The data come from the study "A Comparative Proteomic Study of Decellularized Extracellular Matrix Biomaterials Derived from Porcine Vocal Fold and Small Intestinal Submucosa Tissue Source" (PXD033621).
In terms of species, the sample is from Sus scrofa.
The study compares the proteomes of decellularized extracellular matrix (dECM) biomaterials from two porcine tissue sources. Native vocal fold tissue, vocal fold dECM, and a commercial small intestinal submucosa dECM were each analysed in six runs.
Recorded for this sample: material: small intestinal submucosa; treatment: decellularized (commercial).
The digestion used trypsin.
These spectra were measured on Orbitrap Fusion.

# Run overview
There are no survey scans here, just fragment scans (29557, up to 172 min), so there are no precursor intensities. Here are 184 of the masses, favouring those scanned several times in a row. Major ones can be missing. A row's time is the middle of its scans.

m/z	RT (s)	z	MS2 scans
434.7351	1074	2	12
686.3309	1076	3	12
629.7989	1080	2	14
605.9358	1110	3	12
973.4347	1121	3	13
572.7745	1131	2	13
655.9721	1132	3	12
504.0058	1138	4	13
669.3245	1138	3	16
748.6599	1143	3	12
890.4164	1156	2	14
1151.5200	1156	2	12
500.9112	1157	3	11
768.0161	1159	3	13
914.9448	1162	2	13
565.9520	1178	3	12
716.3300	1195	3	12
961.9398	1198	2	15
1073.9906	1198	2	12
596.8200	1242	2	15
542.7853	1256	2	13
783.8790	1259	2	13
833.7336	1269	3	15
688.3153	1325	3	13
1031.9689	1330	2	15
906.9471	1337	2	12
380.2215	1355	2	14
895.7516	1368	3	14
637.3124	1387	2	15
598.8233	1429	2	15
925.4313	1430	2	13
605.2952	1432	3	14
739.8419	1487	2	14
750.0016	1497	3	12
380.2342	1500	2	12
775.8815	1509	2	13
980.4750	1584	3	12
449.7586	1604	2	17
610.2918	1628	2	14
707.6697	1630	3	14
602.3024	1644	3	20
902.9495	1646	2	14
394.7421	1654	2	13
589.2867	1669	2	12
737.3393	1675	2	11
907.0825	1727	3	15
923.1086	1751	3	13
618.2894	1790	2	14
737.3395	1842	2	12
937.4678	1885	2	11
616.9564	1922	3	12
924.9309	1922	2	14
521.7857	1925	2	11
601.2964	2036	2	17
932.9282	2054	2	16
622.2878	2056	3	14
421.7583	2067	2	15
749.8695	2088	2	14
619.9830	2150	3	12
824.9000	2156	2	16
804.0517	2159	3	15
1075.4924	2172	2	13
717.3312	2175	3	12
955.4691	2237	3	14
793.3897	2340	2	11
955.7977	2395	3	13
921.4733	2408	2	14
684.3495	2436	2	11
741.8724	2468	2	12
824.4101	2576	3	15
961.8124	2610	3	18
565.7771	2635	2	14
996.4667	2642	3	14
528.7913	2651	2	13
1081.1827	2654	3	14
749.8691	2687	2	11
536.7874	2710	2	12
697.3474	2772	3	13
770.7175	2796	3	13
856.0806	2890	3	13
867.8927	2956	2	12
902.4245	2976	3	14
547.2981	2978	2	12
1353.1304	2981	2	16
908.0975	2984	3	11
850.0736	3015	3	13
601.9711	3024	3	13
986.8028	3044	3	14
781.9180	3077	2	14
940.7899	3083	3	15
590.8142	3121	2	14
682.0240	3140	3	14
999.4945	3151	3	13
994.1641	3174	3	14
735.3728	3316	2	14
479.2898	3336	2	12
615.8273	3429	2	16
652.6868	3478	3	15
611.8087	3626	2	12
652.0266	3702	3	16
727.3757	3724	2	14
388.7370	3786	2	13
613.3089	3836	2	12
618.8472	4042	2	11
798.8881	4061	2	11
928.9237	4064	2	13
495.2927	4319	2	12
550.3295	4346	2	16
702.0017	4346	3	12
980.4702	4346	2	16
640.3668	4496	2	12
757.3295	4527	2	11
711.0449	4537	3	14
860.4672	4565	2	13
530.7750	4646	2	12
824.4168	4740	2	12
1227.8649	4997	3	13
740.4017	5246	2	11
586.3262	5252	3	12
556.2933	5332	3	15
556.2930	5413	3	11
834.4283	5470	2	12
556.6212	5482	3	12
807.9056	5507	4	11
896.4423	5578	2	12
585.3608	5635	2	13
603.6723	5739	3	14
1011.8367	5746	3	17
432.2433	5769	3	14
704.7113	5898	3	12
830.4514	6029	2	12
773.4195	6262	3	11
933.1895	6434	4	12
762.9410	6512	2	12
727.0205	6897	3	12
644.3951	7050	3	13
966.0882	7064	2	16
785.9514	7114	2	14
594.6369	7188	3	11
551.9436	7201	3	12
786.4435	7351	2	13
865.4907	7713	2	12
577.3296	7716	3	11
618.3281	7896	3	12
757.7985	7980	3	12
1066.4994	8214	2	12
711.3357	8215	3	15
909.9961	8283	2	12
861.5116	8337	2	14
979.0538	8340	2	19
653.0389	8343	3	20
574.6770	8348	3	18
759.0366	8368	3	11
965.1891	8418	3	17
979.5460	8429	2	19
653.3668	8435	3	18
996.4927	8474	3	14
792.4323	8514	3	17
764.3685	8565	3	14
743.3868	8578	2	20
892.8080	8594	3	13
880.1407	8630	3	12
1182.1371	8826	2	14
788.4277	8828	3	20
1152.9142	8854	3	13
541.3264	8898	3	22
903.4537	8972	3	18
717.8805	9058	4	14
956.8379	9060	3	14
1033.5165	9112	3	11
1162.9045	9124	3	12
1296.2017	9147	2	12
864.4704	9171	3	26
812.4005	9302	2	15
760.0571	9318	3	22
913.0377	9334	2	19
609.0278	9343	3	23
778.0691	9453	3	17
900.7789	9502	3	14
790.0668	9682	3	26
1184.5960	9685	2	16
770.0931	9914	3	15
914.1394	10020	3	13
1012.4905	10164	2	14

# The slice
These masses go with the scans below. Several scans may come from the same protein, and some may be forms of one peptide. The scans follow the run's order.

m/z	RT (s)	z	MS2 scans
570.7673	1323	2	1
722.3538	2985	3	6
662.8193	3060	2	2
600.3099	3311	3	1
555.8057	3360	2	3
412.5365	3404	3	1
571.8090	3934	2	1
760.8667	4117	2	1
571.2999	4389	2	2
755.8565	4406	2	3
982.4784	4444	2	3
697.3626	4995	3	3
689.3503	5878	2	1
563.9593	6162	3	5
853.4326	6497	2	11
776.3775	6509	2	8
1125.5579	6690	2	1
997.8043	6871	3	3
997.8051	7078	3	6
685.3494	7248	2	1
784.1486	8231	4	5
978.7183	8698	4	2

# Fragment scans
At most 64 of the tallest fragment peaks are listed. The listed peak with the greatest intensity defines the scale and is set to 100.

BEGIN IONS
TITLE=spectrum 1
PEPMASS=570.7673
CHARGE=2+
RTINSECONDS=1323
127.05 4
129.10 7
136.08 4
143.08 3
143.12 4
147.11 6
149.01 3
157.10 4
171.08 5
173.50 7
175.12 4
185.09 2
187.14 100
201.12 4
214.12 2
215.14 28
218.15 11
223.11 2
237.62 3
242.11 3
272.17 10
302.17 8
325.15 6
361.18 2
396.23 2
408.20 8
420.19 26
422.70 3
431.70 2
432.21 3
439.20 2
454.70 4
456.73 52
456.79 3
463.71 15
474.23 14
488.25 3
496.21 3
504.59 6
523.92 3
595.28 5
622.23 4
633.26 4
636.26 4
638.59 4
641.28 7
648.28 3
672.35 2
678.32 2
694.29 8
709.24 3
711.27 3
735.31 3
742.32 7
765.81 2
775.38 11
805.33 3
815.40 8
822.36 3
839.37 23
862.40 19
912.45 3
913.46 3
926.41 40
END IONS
Matched peaks: y1 +K (147.11); y2 +A (218.15); y4 +M(diox)D (496.21); y5 +V (595.28); y6 +M(ox) (742.32); y7 +P (839.37); y7^2 (420.19); y8 +S (926.41); y8^2 (463.71); b2 +TI (215.14); b3 +S (302.17); y1-H2O (129.10); y2-NH3 (201.12); y6-CH4SO (678.32); y8-CH4SO (862.40); y8-CH4SO^2 (431.70); y8-H2O^2 (454.70); a2 (187.14); internal SP-CO (157.10); internal SP (185.09); internal PM(ox)VM(diox)D (622.23)
Call: TISPM(ox)VM(diox)DAK, probability 90%
Protein: Vinculin (VCL, P26234)

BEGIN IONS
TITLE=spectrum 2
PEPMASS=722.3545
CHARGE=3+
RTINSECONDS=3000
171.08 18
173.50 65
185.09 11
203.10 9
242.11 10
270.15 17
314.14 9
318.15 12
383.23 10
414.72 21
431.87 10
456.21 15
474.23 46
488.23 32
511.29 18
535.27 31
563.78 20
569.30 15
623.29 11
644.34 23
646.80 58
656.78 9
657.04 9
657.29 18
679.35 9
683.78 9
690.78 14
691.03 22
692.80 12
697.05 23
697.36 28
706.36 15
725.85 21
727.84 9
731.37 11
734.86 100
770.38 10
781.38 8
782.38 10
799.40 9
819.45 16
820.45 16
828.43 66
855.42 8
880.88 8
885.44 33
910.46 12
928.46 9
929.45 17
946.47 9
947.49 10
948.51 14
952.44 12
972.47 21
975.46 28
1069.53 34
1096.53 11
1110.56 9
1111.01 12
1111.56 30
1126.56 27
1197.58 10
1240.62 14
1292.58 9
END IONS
Matched peaks: none made
Call: unidentified

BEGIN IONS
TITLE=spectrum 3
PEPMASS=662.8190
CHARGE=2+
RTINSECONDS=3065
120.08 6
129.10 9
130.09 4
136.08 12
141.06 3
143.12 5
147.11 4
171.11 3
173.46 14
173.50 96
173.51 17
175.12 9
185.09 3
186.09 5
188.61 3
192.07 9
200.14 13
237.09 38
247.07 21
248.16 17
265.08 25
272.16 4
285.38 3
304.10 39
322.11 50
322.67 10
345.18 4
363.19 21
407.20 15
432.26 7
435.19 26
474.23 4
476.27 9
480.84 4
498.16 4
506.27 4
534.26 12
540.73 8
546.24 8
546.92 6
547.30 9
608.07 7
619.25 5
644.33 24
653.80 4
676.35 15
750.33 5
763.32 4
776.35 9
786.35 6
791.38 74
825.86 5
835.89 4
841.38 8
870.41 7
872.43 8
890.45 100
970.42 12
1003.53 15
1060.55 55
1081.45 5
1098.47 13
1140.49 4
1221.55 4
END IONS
Matched peaks: y1 +K (147.11); y2 +T (248.16); y3 +D (363.19); y4 +I (476.27); y5 +A (547.30); y6 +E (676.35); y7 +D (791.38); y8 +V (890.45); y9 +L (1003.53); y10 +G (1060.55); b2 +M(diox)T (265.08); b3 +G (322.11); b4 +L (435.19); b5 +V (534.26); y1-H2O (129.10); y1-NH3 (130.09); y3-H2O (345.18); y8-H2O (872.43); b2-H2O (247.07); b3-H2O (304.10); a2 (237.09); a4 (407.20); a5 (506.27); internal GL-CO (143.12); internal GL (171.11); internal TGL (272.16)
Call: M(diox)TGLVDEAIDTK, probability 85%
Protein: Vinculin (VCL, P26234)

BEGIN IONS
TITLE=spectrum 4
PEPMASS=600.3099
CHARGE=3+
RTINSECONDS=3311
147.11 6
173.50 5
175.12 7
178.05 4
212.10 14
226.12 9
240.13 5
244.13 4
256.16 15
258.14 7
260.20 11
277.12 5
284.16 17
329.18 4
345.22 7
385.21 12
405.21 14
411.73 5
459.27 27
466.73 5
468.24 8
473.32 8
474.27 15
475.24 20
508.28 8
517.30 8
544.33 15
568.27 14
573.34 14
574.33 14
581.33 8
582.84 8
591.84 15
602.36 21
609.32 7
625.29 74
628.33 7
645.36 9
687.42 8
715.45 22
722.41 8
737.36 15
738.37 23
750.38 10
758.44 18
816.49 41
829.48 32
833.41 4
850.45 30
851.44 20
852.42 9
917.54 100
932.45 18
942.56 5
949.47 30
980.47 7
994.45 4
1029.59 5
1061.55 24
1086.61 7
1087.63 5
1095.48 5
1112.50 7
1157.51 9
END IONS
Matched peaks: y1 +K (147.11); y4 +GSN (405.21); y5 +Y (568.27); y6 +G (625.29); y7 +I (738.37); y8 +N (852.42); y9 +P (949.47); y9^2 (475.24); y10 +M(diox) (1112.50); b5 (574.33); b6 +L (687.42); b7 +M(diox) (850.45); b9 +PN (1061.55); y2-NH3 (244.13); y9-NH3 (932.45); y9-NH3^2 (466.73); y10-NH3 (1095.48); b7-NH3 (833.41)
Call: FKGQILM(diox)PNIGYGSNK, probability 90%
Protein: Large ribosomal subunit protein eL32 (RPL32, Q6QAT0)

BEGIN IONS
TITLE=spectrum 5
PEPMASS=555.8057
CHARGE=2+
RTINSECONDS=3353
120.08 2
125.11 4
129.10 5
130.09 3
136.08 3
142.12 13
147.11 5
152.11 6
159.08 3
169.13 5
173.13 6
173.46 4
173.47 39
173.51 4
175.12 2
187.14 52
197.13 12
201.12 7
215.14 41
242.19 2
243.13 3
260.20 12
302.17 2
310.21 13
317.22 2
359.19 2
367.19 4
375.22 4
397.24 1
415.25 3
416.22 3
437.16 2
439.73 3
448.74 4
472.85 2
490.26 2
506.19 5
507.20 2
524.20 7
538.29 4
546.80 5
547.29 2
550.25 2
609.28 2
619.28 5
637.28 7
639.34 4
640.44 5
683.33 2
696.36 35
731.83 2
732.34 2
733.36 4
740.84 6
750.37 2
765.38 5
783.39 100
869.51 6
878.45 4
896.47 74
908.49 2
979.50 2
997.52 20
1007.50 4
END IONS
Matched peaks: y1 +K (147.11); y2 +L (260.20); y3 +D (375.22); y4 +Y (538.29); y5 +T (639.34); y6 +G (696.36); y7 +S (783.39); y8 +I (896.47); y8^2 (448.74); y9 +T (997.52); b2 +LT (215.14); b4 +IS (415.25); y1-H2O (129.10); y1-NH3 (130.09); y2-H2O (242.19); y7-H2O (765.38); y8-H2O (878.45); y8-H2O^2 (439.73); y9-H2O (979.50); y9-H2O^2 (490.26); b2-H2O (197.13); b3-H2O (310.21); b4-H2O (397.24); a2 (187.14); prec-H2O^2 (546.80); prec-NH3^2 (547.29); internal GT (159.08); internal IS-CO (173.13); internal IS (201.12); internal TIS (302.17); internal TISG (359.19); internal GTYD (437.16); imm(Y) (136.08)
Call: LTISGTYDLK, probability 99%
Protein: Alpha-1-antitrypsin (SERPINA1, P50447)

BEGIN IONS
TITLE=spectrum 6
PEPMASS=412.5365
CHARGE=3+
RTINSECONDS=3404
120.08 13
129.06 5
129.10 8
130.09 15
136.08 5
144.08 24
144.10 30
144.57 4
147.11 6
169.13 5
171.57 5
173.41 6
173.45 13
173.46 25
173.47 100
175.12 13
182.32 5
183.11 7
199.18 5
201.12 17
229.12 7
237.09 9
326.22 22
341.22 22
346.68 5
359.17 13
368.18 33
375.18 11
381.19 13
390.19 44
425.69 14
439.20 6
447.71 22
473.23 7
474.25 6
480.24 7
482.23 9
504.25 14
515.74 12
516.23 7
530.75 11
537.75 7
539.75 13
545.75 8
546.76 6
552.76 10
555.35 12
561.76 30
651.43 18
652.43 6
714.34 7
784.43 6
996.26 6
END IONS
Matched peaks: y1 +K (147.11); y5^2 (346.68); y7^2 +SD (447.71); y8^2 +L (504.25); b2 +EV (229.12); y1-H2O (129.10); y1-NH3 (130.09); y7-NH3^2 (439.20); a2 (201.12)
Call: EVLSDP(ox)EM(ox)RK, probability 35%
Protein: DnaJ homolog subfamily C member 3 (A0A8D0P7N9), if the peptide is right

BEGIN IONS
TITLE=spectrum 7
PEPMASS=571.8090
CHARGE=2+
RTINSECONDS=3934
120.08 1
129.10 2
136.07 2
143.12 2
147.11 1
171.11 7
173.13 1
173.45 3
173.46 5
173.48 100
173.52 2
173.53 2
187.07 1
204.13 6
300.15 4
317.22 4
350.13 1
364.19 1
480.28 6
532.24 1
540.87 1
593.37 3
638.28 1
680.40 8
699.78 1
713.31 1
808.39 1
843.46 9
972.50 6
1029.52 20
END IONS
Matched peaks: y1 +K (147.11); y2 +G (204.13); y3 +I (317.22); y4 +Y (480.28); y5 +L (593.37); y6 +S (680.40); y7 +Y (843.46); y8 +E (972.50); y9 +G (1029.52); b2 +IG (171.11); b3 +E (300.15); y1-H2O (129.10); b5-H2O (532.24); b7-H2O (808.39); a2 (143.12); internal GEY (350.13); internal YSL (364.19); imm(Y) (136.07)
Call: IGEYSLYIGK, probability 99%
Protein: Serum amyloid P-component (APCS, O19063)

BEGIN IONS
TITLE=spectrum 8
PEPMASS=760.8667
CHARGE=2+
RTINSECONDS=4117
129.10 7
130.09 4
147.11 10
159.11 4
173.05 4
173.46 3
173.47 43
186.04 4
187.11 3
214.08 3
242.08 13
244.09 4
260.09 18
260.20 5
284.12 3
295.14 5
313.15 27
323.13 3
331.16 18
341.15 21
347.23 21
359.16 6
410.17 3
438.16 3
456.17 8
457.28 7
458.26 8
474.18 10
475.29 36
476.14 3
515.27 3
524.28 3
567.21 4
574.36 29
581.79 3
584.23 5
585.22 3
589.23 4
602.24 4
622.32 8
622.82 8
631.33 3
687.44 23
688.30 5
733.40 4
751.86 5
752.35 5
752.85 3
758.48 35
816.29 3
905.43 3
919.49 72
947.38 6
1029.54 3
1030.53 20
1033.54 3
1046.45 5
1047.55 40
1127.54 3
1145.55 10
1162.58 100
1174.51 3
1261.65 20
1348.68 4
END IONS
Matched peaks: y1 +K (147.11); y2 +I (260.20); y3 +S (347.23); y4 +Q (475.29); y5 +V (574.36); y6 +L (687.44); y7 +A (758.48); y8 +C(cm) (919.49); y9 +Q (1047.55); y9^2 (524.28); y10 +D (1162.58); y10^2 (581.79); y11 +V (1261.65); y11^2 (631.33); y12 +S (1348.68); b2 +GD (173.05); b3 +S (260.09); b4 +V (359.16); b5 +D (474.18); b6 +Q (602.24); b9 +C(cm)AL (947.38); b10 +V (1046.45); b11 +Q (1174.51); y1-H2O (129.10); y1-NH3 (130.09); y4-H2O (457.28); y4-NH3 (458.26); y9-H2O (1029.54); y9-NH3 (1030.53); y9-H2O^2 (515.27); y10-NH3 (1145.55); y11-H2O^2 (622.32); y11-NH3^2 (622.82); b3-H2O (242.08); b4-H2O (341.15); b5-H2O (456.17); b6-H2O (584.23); b6-NH3 (585.22); b8-H2O (816.29); a4 (331.16); prec-H2O^2 (751.86); prec-NH3^2 (752.35); internal SV-CO (159.11); internal SV (187.11); internal DQ (244.09); internal DQC(cm)A (476.14)
Call: GDSVDQC(cm)ALVQSIK, probability 99%
Protein: Collagen alpha-3(VI) chain (COL6A3, A0A8D0XST9)

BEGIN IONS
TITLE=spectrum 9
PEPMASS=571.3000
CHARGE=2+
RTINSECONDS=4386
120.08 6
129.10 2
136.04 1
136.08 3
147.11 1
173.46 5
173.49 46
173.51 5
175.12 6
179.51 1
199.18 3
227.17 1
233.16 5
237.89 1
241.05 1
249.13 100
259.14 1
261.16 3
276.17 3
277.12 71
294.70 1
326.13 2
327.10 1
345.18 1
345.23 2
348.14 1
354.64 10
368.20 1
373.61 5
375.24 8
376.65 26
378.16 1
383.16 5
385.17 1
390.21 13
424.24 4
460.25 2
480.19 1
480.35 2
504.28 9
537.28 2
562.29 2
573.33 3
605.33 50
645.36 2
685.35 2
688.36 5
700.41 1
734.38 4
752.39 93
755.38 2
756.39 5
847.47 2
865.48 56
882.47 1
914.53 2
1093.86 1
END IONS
Matched peaks: y1 +R (175.12); y2 +T (276.17); y3 +V (375.24); y4 +E (504.28); y5 +T (605.33); y6 +F (752.39); y7 +L (865.48); b2 +M(diox)L (277.12); b3 +L (390.21); b4 +F (537.28); y2-NH3 (259.14); y6-H2O (734.38); y7-H2O (847.47); y7-H2O^2 (424.24); a1 (136.04); a2 (249.13); prec-H2O^2 (562.29); internal LL-CO (199.18); internal LL (227.17); internal LF-CO (233.16); internal LF (261.16); internal FTE (378.16); imm(F) (120.08)
Call: M(diox)LLFTEVTR, probability 85%
Protein: Rab GDP dissociation inhibitor beta (GDI2, Q6Q7J2)

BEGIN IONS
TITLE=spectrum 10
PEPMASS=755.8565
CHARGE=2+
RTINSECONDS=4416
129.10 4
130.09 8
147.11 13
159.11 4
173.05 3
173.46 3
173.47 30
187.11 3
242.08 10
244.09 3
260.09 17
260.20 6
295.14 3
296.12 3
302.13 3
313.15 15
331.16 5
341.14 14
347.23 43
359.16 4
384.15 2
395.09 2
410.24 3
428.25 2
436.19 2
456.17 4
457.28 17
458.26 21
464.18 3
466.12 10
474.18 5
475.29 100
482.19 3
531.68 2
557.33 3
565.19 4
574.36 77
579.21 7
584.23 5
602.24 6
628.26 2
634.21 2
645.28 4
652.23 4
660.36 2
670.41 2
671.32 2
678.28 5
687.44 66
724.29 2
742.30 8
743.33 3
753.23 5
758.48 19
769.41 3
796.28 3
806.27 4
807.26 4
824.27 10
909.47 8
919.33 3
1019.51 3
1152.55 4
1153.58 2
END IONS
Against scan 8, this peptide measures about 10.02 Da lighter. The peaks in common include scan 8's b6, y1, y2, y3, y4, y5, y6 and y7. Moved by the same mass: that scan's y8 to 909.47, y10 to 1152.55.
Matched peaks: y1 +K (147.11); y2 +I (260.20); y3 +S (347.23); y4 +Q (475.29); y5 +V (574.36); y6 +L (687.44); y7 +A (758.48); y8 +C(triox) (909.47); y10 +DQ (1152.55); b2 +GD (173.05); b3 +S (260.09); b4 +V (359.16); b5 +D (474.18); b6 +Q (602.24); b7 +C(triox) (753.23); b8 +A (824.27); y1-H2O (129.10); y1-NH3 (130.09); y4-H2O (457.28); y4-NH3 (458.26); y5-NH3 (557.33); y6-NH3 (670.41); y9-H2O (1019.51); b3-H2O (242.08); b4-H2O (341.14); b5-H2O (456.17); b6-H2O (584.23); a4 (331.16); a8 (796.28); internal SV-CO (159.11); internal SV (187.11); internal DQ (244.09); internal DSV (302.13); internal DQC(triox) (395.09); internal LVQS (428.25); internal QC(triox)AL (464.18); internal DQC(triox)A (466.12)
Call: GDSVDQC(triox)ALVQSIK, probability 90%
Protein: Collagen alpha-3(VI) chain (COL6A3, A0A8D0XST9)

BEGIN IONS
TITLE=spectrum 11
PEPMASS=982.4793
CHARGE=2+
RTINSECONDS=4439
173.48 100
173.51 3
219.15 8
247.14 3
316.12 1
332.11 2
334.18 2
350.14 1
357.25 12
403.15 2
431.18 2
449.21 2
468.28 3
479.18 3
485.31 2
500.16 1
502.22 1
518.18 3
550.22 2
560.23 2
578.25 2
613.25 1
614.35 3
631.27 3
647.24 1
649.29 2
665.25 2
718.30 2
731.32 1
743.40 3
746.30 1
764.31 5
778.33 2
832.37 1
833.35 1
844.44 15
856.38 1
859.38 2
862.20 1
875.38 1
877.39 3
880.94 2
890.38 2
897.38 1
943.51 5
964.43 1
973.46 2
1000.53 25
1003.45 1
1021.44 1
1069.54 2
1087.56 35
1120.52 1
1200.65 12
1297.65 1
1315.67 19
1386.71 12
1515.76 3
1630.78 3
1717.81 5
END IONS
Matched peaks: y3 +PLK (357.25); y4 +Q (485.31); y5 +E (614.35); y6 +E (743.40); y7 +T (844.44); y8 +V (943.51); y9 +G (1000.53); y10 +S (1087.56); y11 +L (1200.65); y12 +D (1315.67); y13 +A (1386.71); y14 +E (1515.76); y15 +D (1630.78); y16 +S (1717.81); b2 +VF (247.14); b3 +S (334.18); b4 +D (449.21); b5 +E (578.25); b6 +A (649.29); b7 +D (764.31); b8 +L (877.39); b9 +S (964.43); b10 +G (1021.44); b11 +V (1120.52); y4-NH3 (468.28); y10-H2O (1069.54); y12-H2O (1297.65); b5-H2O (560.23); b6-H2O (631.27); b7-H2O (746.30); b8-H2O (859.38); b10-H2O (1003.45); a2 (219.15); internal DEA (316.12); internal SDE (332.11); internal FSD (350.14); internal SDEA (403.15); internal FSDE (479.18)
Call: VFSDEADLSGVTEEQPLK, probability 99%
Protein: Alpha-1-antitrypsin (SERPINA1, P50447)

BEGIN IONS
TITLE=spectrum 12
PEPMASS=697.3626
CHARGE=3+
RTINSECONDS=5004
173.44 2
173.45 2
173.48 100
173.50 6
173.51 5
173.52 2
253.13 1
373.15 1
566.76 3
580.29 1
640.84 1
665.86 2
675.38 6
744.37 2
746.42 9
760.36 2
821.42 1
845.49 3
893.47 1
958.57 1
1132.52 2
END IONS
Matched peaks: y7 (675.38); y8 +A (746.42); y9 +V (845.49); y10 +L (958.57); y13^2 +PQM(ox) (665.86); b7 (760.36); b10 +PQM(ox) (1132.52)
Call: VAM(diox)ANIQPQM(ox)LVAGATSIAR, probability 30% / VAM(diox)ANIQP(ox)QMLVAGATSIAR, probability 10%
These differ only in where the modification sits.
Protein: Vinculin (VCL, P26234), if the peptide is right

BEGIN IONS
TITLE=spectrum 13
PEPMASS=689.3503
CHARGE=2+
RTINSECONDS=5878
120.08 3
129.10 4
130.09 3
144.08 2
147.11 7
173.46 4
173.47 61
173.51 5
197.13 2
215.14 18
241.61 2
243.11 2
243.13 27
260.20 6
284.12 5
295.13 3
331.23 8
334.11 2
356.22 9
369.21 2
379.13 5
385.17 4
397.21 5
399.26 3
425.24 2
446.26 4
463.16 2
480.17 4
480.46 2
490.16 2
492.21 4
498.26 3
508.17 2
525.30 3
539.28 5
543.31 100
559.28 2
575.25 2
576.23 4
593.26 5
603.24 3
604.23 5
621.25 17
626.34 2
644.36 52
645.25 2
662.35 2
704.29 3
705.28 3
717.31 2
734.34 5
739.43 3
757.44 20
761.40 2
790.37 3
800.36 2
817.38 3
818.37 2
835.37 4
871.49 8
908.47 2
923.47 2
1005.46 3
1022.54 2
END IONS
Matched peaks: y1 +K (147.11); y2 +L (260.20); y3 +A (331.23); y4 +D (446.26); y5 +P (543.31); y6 +T (644.36); y7 +L (757.44); y8 +N (871.49); b2 +LE (243.13); b3 +I (356.22); b5 +C(triox)N (621.25); b6 +L (734.34); y1-H2O (129.10); y1-NH3 (130.09); y5-H2O (525.30); y9-NH3 (1005.46); y10-H2O^2 (559.28); b5-H2O (603.24); b5-NH3 (604.23); b6-NH3 (717.31); b7-H2O (817.38); b7-NH3 (818.37); a2 (215.14); a5 (593.26); internal PDA (284.12); internal IC(triox)N (379.13); internal TPDA (385.17); internal PDAL (397.21); internal C(triox)NLT (480.17); internal IC(triox)NL (492.21); internal EIC(triox)N (508.17)
Call: LEIC(triox)NLTPDALK, probability 90%
Protein: Calpain-1 catalytic subunit (CAPN1, P35750)

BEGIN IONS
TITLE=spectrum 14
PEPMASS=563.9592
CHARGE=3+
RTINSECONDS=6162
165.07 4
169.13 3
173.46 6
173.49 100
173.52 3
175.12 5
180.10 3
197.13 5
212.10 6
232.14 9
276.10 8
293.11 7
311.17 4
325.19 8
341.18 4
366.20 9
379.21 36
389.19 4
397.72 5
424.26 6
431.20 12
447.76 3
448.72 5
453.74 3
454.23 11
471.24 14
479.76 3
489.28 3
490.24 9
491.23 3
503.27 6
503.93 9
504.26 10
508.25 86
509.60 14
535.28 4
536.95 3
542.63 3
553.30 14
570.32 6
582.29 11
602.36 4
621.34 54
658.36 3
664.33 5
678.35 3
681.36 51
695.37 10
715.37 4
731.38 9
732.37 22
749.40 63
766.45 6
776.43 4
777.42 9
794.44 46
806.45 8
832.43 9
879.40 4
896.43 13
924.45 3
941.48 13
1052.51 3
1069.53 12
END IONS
Matched peaks: y1 +R (175.12); y2 +G (232.14); y3 +F (379.21); y4 +E (508.25); y5 +L (621.34); y6 +Q (749.40); y7 +M(ox) (896.43); y7^2 (448.72); b2 +VP (197.13); b3 +N (311.17); b4 +L (424.26); b5 +E (553.30); b6 +Q (681.36); b7 +L (794.44); b8 +M(ox) (941.48); b9 +Q (1069.53); y4-H2O (490.24); y6-H2O (731.38); y6-NH3 (732.37); y6-H2O^2 (366.20); y7-CH4SO (832.43); y7-NH3 (879.40); b6-NH3 (664.33); b7-H2O (776.43); b7-NH3 (777.42); b8-NH3 (924.45); b9-NH3 (1052.51); a2 (169.13); a7 (766.45); prec-CH4SO^3 (542.63); internal PN (212.10); internal M(ox)Q (276.10); internal PNL (325.19); internal QLM(ox) (389.19); internal PNLE (454.23); internal PNLEQ (582.29); internal PNLEQL (695.37)
Call: VPNLEQLM(ox)QLEFGR, probability 95%
Protein: Collagen alpha-3(VI) chain (COL6A3, A0A8D0XST9)

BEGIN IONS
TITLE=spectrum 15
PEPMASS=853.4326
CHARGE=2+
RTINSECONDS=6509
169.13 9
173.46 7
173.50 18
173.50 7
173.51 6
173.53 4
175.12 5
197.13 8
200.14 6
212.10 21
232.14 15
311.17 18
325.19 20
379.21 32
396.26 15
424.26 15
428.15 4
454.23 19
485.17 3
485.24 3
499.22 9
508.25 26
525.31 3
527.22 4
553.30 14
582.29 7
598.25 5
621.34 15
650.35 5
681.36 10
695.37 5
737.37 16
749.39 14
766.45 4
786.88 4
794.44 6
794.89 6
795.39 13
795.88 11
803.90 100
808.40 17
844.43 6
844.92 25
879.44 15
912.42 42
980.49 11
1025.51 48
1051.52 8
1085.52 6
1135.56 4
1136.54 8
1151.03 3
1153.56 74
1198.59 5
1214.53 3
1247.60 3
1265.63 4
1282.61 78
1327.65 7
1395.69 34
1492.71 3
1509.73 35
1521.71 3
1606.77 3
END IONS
Compared with scan 14, the neutral mass is about 15.99 Da heavier. The peaks in common include scan 14's b6, b7, y1, y2, y3, y4, y5 and y6. Moved by the same mass: that scan's b9 to 1085.52, y7 to 912.42.
Matched peaks: y1 +R (175.12); y2 +G (232.14); y3 +F (379.21); y4 +E (508.25); y5 +L (621.34); y6 +Q (749.39); y7 +M(diox) (912.42); y8 +L (1025.51); y9 +Q (1153.56); y10 +E (1282.61); y11 +L (1395.69); y12 +N (1509.73); y13^2 +P (803.90); b2 +VP (197.13); b3 +N (311.17); b4 +L (424.26); b5 +E (553.30); b6 +Q (681.36); b7 +L (794.44); b9 +M(diox)Q (1085.52); b11 +LE (1327.65); y9-H2O (1135.56); y9-NH3 (1136.54); y12-NH3 (1492.71); y13-H2O^2 (794.89); y13-NH3^2 (795.39); a2 (169.13); a4 (396.26); a5 (525.31); a7 (766.45); prec-H2O^2 (844.43); prec-NH3^2 (844.92); internal PN (212.10); internal PNL (325.19); internal PNLE (454.23); internal PNLEQ (582.29); internal PNLEQL (695.37)
Call: VPNLEQLM(diox)QLEFGR, probability 90%
Protein: Collagen alpha-3(VI) chain (COL6A3, A0A8D0XST9)

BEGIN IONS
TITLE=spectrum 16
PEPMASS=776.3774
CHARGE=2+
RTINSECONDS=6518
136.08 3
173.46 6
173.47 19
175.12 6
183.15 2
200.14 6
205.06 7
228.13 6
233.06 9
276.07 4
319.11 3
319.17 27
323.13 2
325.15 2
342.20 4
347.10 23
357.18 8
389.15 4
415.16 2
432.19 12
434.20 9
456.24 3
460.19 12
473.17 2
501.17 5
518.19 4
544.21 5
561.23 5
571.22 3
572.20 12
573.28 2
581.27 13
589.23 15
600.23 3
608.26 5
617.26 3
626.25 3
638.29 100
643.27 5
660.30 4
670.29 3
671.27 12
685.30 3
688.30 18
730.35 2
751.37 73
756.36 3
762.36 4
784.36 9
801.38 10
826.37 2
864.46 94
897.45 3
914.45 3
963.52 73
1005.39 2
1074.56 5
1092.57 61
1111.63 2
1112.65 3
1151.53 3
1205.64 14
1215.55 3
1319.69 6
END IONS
Matched peaks: y1 +R (175.12); y3 +GS (319.17); y4 +D (434.20); y5 +F (581.27); y6 +G (638.29); y7 +L (751.37); y8 +I (864.46); y9 +V (963.52); y10 +E (1092.57); y11 +L (1205.64); y12 +N (1319.69); b2 +AC(cm) (233.06); b3 +N (347.10); b4 +L (460.19); b5 +E (589.23); b6 +V (688.30); b7 +I (801.38); y10-H2O (1074.56); b5-H2O (571.22); b5-NH3 (572.20); b6-H2O (670.29); b6-NH3 (671.27); b7-NH3 (784.36); a2 (205.06); a3 (319.11); a4 (432.19); a5 (561.23); a6 (660.30); internal NL-CO (200.14); internal NL (228.13); internal C(cm)N (276.07); internal LEV (342.20); internal NLE (357.18); internal C(cm)NL (389.15); internal C(cm)NLE (518.19)
Call: AC(cm)NLEVILGFDGSR, probability 99%
Protein: Collagen alpha-3(VI) chain (COL6A3, A0A8D0XST9)

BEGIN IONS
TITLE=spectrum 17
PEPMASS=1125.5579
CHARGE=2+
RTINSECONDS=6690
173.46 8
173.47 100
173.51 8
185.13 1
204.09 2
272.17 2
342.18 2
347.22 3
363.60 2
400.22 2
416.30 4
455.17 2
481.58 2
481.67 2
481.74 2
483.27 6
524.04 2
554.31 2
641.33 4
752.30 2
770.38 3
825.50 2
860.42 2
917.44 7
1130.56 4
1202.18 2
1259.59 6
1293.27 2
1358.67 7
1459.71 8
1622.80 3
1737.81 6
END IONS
Matched peaks: y2 +PR (272.17); y4 +PN (483.27); y6 +SA (641.33); y7 +E (770.38); y8 +F (917.44); y10 +NV (1130.56); y11 +E (1259.59); y12 +V (1358.67); y13 +T (1459.71); y15 +DY (1737.81); b2 +AL (185.13); b5 +GSA (400.22)
Call: ALGSAIDYTVENVFESAPNPR, probability 99%
Protein: Collagen alpha-3(VI) chain (COL6A3, A0A8D0XST9)

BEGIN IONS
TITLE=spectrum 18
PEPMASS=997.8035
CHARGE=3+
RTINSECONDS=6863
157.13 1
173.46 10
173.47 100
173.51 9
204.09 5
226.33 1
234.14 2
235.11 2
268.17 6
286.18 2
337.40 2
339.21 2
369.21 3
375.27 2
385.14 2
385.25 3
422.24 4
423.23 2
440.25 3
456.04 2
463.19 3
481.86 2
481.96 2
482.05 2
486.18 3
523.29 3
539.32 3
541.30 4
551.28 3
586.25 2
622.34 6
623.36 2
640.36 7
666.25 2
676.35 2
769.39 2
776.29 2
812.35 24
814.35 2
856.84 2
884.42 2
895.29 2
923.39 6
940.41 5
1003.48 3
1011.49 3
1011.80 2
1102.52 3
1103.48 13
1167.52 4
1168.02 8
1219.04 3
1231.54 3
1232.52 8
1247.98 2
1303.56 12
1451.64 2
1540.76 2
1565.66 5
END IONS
Matched peaks: y3 +FEK (423.23); y4 +M(diox) (586.25); y6 +PE (812.35); y7 +Q (940.41); y8 +Y (1103.48); y9 +E (1232.52); y10 +A (1303.56); y12 +DF (1565.66); y13^2 +F (856.84); y20^2 (1167.52); b3 +VSV (286.18); b4 +V (385.25); y7-NH3 (923.39); b3-H2O (268.17); b6-H2O (539.32); b7-H2O (640.36); internal PAGPV (422.24); internal PAGPVE (551.28); y20^2 M+1 (1168.02)
Call: VSVVATTPAGPVEAFDFAEYQPEM(diox)FEK, probability 40%
Protein: Collagen alpha-3(VI) chain (COL6A3, A0A8D0XST9), if the peptide is right

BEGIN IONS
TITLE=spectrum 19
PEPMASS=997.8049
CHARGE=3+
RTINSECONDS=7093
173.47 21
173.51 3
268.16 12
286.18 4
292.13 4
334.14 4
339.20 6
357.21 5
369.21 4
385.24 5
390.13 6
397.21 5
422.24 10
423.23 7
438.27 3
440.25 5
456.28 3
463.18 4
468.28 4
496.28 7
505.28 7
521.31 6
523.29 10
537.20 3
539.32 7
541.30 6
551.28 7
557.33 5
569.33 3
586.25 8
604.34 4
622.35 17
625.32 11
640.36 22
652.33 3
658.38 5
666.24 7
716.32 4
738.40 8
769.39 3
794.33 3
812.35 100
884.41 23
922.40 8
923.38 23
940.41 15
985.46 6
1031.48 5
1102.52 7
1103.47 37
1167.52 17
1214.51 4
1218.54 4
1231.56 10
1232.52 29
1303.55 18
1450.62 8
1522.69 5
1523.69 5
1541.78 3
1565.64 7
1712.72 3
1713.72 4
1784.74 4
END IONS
Matched peaks: y3 +FEK (423.23); y4 +M(diox) (586.25); y6 +PE (812.35); y7 +Q (940.41); y8 +Y (1103.47); y9 +E (1232.52); y10 +A (1303.55); y11 +F (1450.62); y12 +D (1565.64); y13 +F (1712.72); y20^2 (1167.52); b3 +VSV (286.18); b4 +V (385.24); b5 +A (456.28); b6 +T (557.33); b7 +T (658.38); b16 (1541.78); y7-H2O (922.40); y7-NH3 (923.38); y9-H2O (1214.51); b3-H2O (268.16); b5-H2O (438.27); b6-H2O (539.32); b7-H2O (640.36); internal YQ (292.13); internal AFD (334.14); internal SVVA (357.21); internal PEM(diox) (390.13); internal PVEA (397.21); internal PAGPV (422.24); internal EAFD (463.18); internal PEM(diox)F (537.20); internal PAGPVE (551.28); internal PEM(diox)FE (666.24); y13 M+1 (1713.72)
Call: VSVVATTPAGPVEAFDFAEYQPEM(diox)FEK, probability 90%
Protein: Collagen alpha-3(VI) chain (COL6A3, A0A8D0XST9)

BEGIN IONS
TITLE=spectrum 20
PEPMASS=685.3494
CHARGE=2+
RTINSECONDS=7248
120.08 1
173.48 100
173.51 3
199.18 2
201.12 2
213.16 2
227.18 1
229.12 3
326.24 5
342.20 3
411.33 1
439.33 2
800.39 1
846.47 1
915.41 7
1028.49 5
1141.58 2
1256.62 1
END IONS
Matched peaks: y6 (800.39); y7 +D (915.41); y8 +L (1028.49); y9 +I (1141.58); y10 +D (1256.62); b2 +LD (229.12); b3 +I (342.20); a2 (201.12); imm(F) (120.08)
Call: LDILDM(diox)FTEIK, probability 85%
Protein: Adenylosuccinate synthetase isozyme 2 (ADSS2, A4Z6H1)

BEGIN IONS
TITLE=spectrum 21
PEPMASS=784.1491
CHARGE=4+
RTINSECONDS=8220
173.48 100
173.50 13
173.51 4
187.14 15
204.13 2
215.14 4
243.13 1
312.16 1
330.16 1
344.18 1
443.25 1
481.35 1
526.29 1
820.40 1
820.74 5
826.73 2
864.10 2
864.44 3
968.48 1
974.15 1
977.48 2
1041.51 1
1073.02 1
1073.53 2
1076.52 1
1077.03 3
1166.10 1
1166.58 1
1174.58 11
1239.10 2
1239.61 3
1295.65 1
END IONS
Matched peaks: y2 +GK (204.13); y19^2 (1076.52); y21^2 +PV (1174.58); y22^2 +E (1239.10); y23^2 +L (1295.65); y23^3 (864.10); b2 +TI (215.14); b3 +E (344.18); b26^3 (977.48); b5-H2O (526.29); a2 (187.14); internal IES-H2O (312.16); internal IES (330.16); internal IESI (443.25); y23^3 M+1 (864.44); y19^2 M+1 (1077.03); y22^2 M+1 (1239.61)
Call: TIESILEPVAQQISHLVIM(ox)H(ox)EEGEVDGK, probability 15% / TIESILEPVAQQISH(ox)LVIM(ox)HEEGEVDGK, probability 15% / TIESILEP(ox)VAQQISHLVIM(ox)HEEGEVDGK, probability 5%
These differ only in where the modification sits.
Protein: Vinculin (VCL, P26234), if the peptide is right

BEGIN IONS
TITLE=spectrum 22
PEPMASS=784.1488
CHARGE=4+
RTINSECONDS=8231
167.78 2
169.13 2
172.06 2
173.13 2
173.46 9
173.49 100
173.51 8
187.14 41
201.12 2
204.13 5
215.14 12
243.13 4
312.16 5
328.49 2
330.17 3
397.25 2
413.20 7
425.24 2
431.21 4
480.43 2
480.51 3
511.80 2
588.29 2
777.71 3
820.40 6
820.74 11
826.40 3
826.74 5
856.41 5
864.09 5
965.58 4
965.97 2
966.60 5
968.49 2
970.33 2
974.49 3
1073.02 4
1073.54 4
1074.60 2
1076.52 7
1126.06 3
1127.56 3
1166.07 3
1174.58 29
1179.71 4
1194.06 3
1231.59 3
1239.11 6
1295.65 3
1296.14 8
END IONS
Matched peaks: y2 +GK (204.13); y15^2 (856.41); y19^2 (1076.52); y20^2 +V (1126.06); y21^2 +P (1174.58); y22^2 +E (1239.11); y22^3 (826.40); y23^2 +L (1295.65); y23^3 (864.09); b2 +TI (215.14); b4 +ES (431.21); y21-NH3^2 (1166.07); b4-H2O (413.20); a2 (187.14); internal IES-H2O (312.16); internal IES (330.17); y22^3 M+1 (826.74); y23^2 M+1 (1296.14)
Call: TIESILEPVAQQISHLVIM(ox)H(ox)EEGEVDGK, probability 15% / TIESILEPVAQQISH(ox)LVIM(ox)HEEGEVDGK, probability 15%
These differ only in where the modification sits.
Protein: Vinculin (VCL, P26234), if the peptide is right

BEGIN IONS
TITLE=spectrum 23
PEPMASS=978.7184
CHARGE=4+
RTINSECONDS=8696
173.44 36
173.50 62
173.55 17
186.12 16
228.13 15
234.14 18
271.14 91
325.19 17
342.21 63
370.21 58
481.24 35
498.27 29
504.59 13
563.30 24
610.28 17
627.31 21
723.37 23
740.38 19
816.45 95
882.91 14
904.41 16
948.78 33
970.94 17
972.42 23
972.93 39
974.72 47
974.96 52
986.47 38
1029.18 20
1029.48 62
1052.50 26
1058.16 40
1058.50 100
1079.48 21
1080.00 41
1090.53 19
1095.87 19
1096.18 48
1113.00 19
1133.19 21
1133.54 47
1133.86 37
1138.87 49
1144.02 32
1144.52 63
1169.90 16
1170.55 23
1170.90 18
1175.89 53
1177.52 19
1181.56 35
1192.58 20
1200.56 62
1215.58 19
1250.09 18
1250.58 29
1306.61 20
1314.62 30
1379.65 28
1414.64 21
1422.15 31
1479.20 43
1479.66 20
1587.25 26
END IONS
Matched peaks: y2 +SK (234.14); y5 +TDI (563.30); y8 +PGV (816.45); y10 +LC(cm) (1090.53); y17^2 (972.42); y19^2 +TL (1079.48); y20^2 +E (1144.02); y21^2 +L (1200.56); y22^2 +V (1250.09); y25^2 +SEQ (1422.15); y28^3 +SEL (1058.16); y29^3 +L (1095.87); y30^3 +E (1138.87); y31^3 +Q (1181.56); b3 +VGN (271.14); b4 +V (370.21); b5 +Q (498.27); b6 +E (627.31); b7 +L (740.38); b5-NH3 (481.24); b6-NH3 (610.28); b7-NH3 (723.37); a4 (342.21); y17^2 M+1 (972.93); y28^3 M+1 (1058.50); y20^2 M+1 (1144.52)
Call: VGNVQELSELSEQVLETLHDAM(diox)HETLC(cm)PGVTDISK, probability 35%
Protein: Collagen alpha-3(VI) chain (COL6A3, A0A8D0XST9), if the peptide is right

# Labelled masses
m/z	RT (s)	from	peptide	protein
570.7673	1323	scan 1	TISPM(ox)VM(diox)DAK	VCL
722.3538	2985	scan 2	unassigned	-
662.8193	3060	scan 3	M(diox)TGLVDEAIDTK	VCL
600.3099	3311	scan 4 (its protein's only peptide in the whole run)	FKGQILM(diox)PNIGYGSNK	RPL32 (rests on one peptide)
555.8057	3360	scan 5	LTISGTYDLK	SERPINA1
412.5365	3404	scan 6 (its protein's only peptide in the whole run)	EVLSDP(ox)EM(ox)RK (only a guess)	DnaJ homolog subfamily C member 3 (A0A8D0P7N9), if the peptide is right (rests on one peptide)
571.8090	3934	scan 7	IGEYSLYIGK	APCS
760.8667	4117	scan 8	GDSVDQC(cm)ALVQSIK	COL6A3
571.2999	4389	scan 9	M(diox)LLFTEVTR	GDI2
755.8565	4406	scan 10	GDSVDQC(triox)ALVQSIK	COL6A3
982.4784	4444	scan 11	VFSDEADLSGVTEEQPLK	SERPINA1
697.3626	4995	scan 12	VAM(diox)ANIQPQM(ox)LVAGATSIAR (only a guess)	VCL, if the peptide is right
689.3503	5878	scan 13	LEIC(triox)NLTPDALK	CAPN1
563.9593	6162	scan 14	VPNLEQLM(ox)QLEFGR	COL6A3
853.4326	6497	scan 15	VPNLEQLM(diox)QLEFGR	COL6A3
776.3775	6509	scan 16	AC(cm)NLEVILGFDGSR	COL6A3
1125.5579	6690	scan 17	ALGSAIDYTVENVFESAPNPR	COL6A3
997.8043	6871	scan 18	VSVVATTPAGPVEAFDFAEYQPEM(diox)FEK (only a guess)	COL6A3, if the peptide is right
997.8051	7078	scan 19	VSVVATTPAGPVEAFDFAEYQPEM(diox)FEK	COL6A3
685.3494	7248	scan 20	LDILDM(diox)FTEIK	ADSS2
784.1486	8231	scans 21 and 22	TIESILEPVAQQISHLVIM(ox)H(ox)EEGEVDGK (only a guess)	VCL, if the peptide is right
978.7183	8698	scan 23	VGNVQELSELSEQVLETLHDAM(diox)HETLC(cm)PGVTDISK (only a guess)	COL6A3, if the peptide is right

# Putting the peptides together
- Scans 1 and 3: 2 peptides of Vinculin (VCL, P26234). These scans cover residues 710-721 and 794-803 of its 1135 residues. Scans 12, 21 and 22 may belong here too.
- Scans 5 and 11: 2 peptides of Alpha-1-antitrypsin (SERPINA1, P50447). These scans cover residues 318-327 and 338-355 of its 421 residues.
- Scans 8, 10, 14, 15, 16, 17 and 19: 5 peptides of Collagen alpha-3(VI) chain (COL6A3, A0A8D0XST9). These scans cover residues 1833-1846, 1886-1912, 1984-1997, 2370-2383 and 2713-2733 of its 3191 residues. Scans 18 and 23 may belong here too.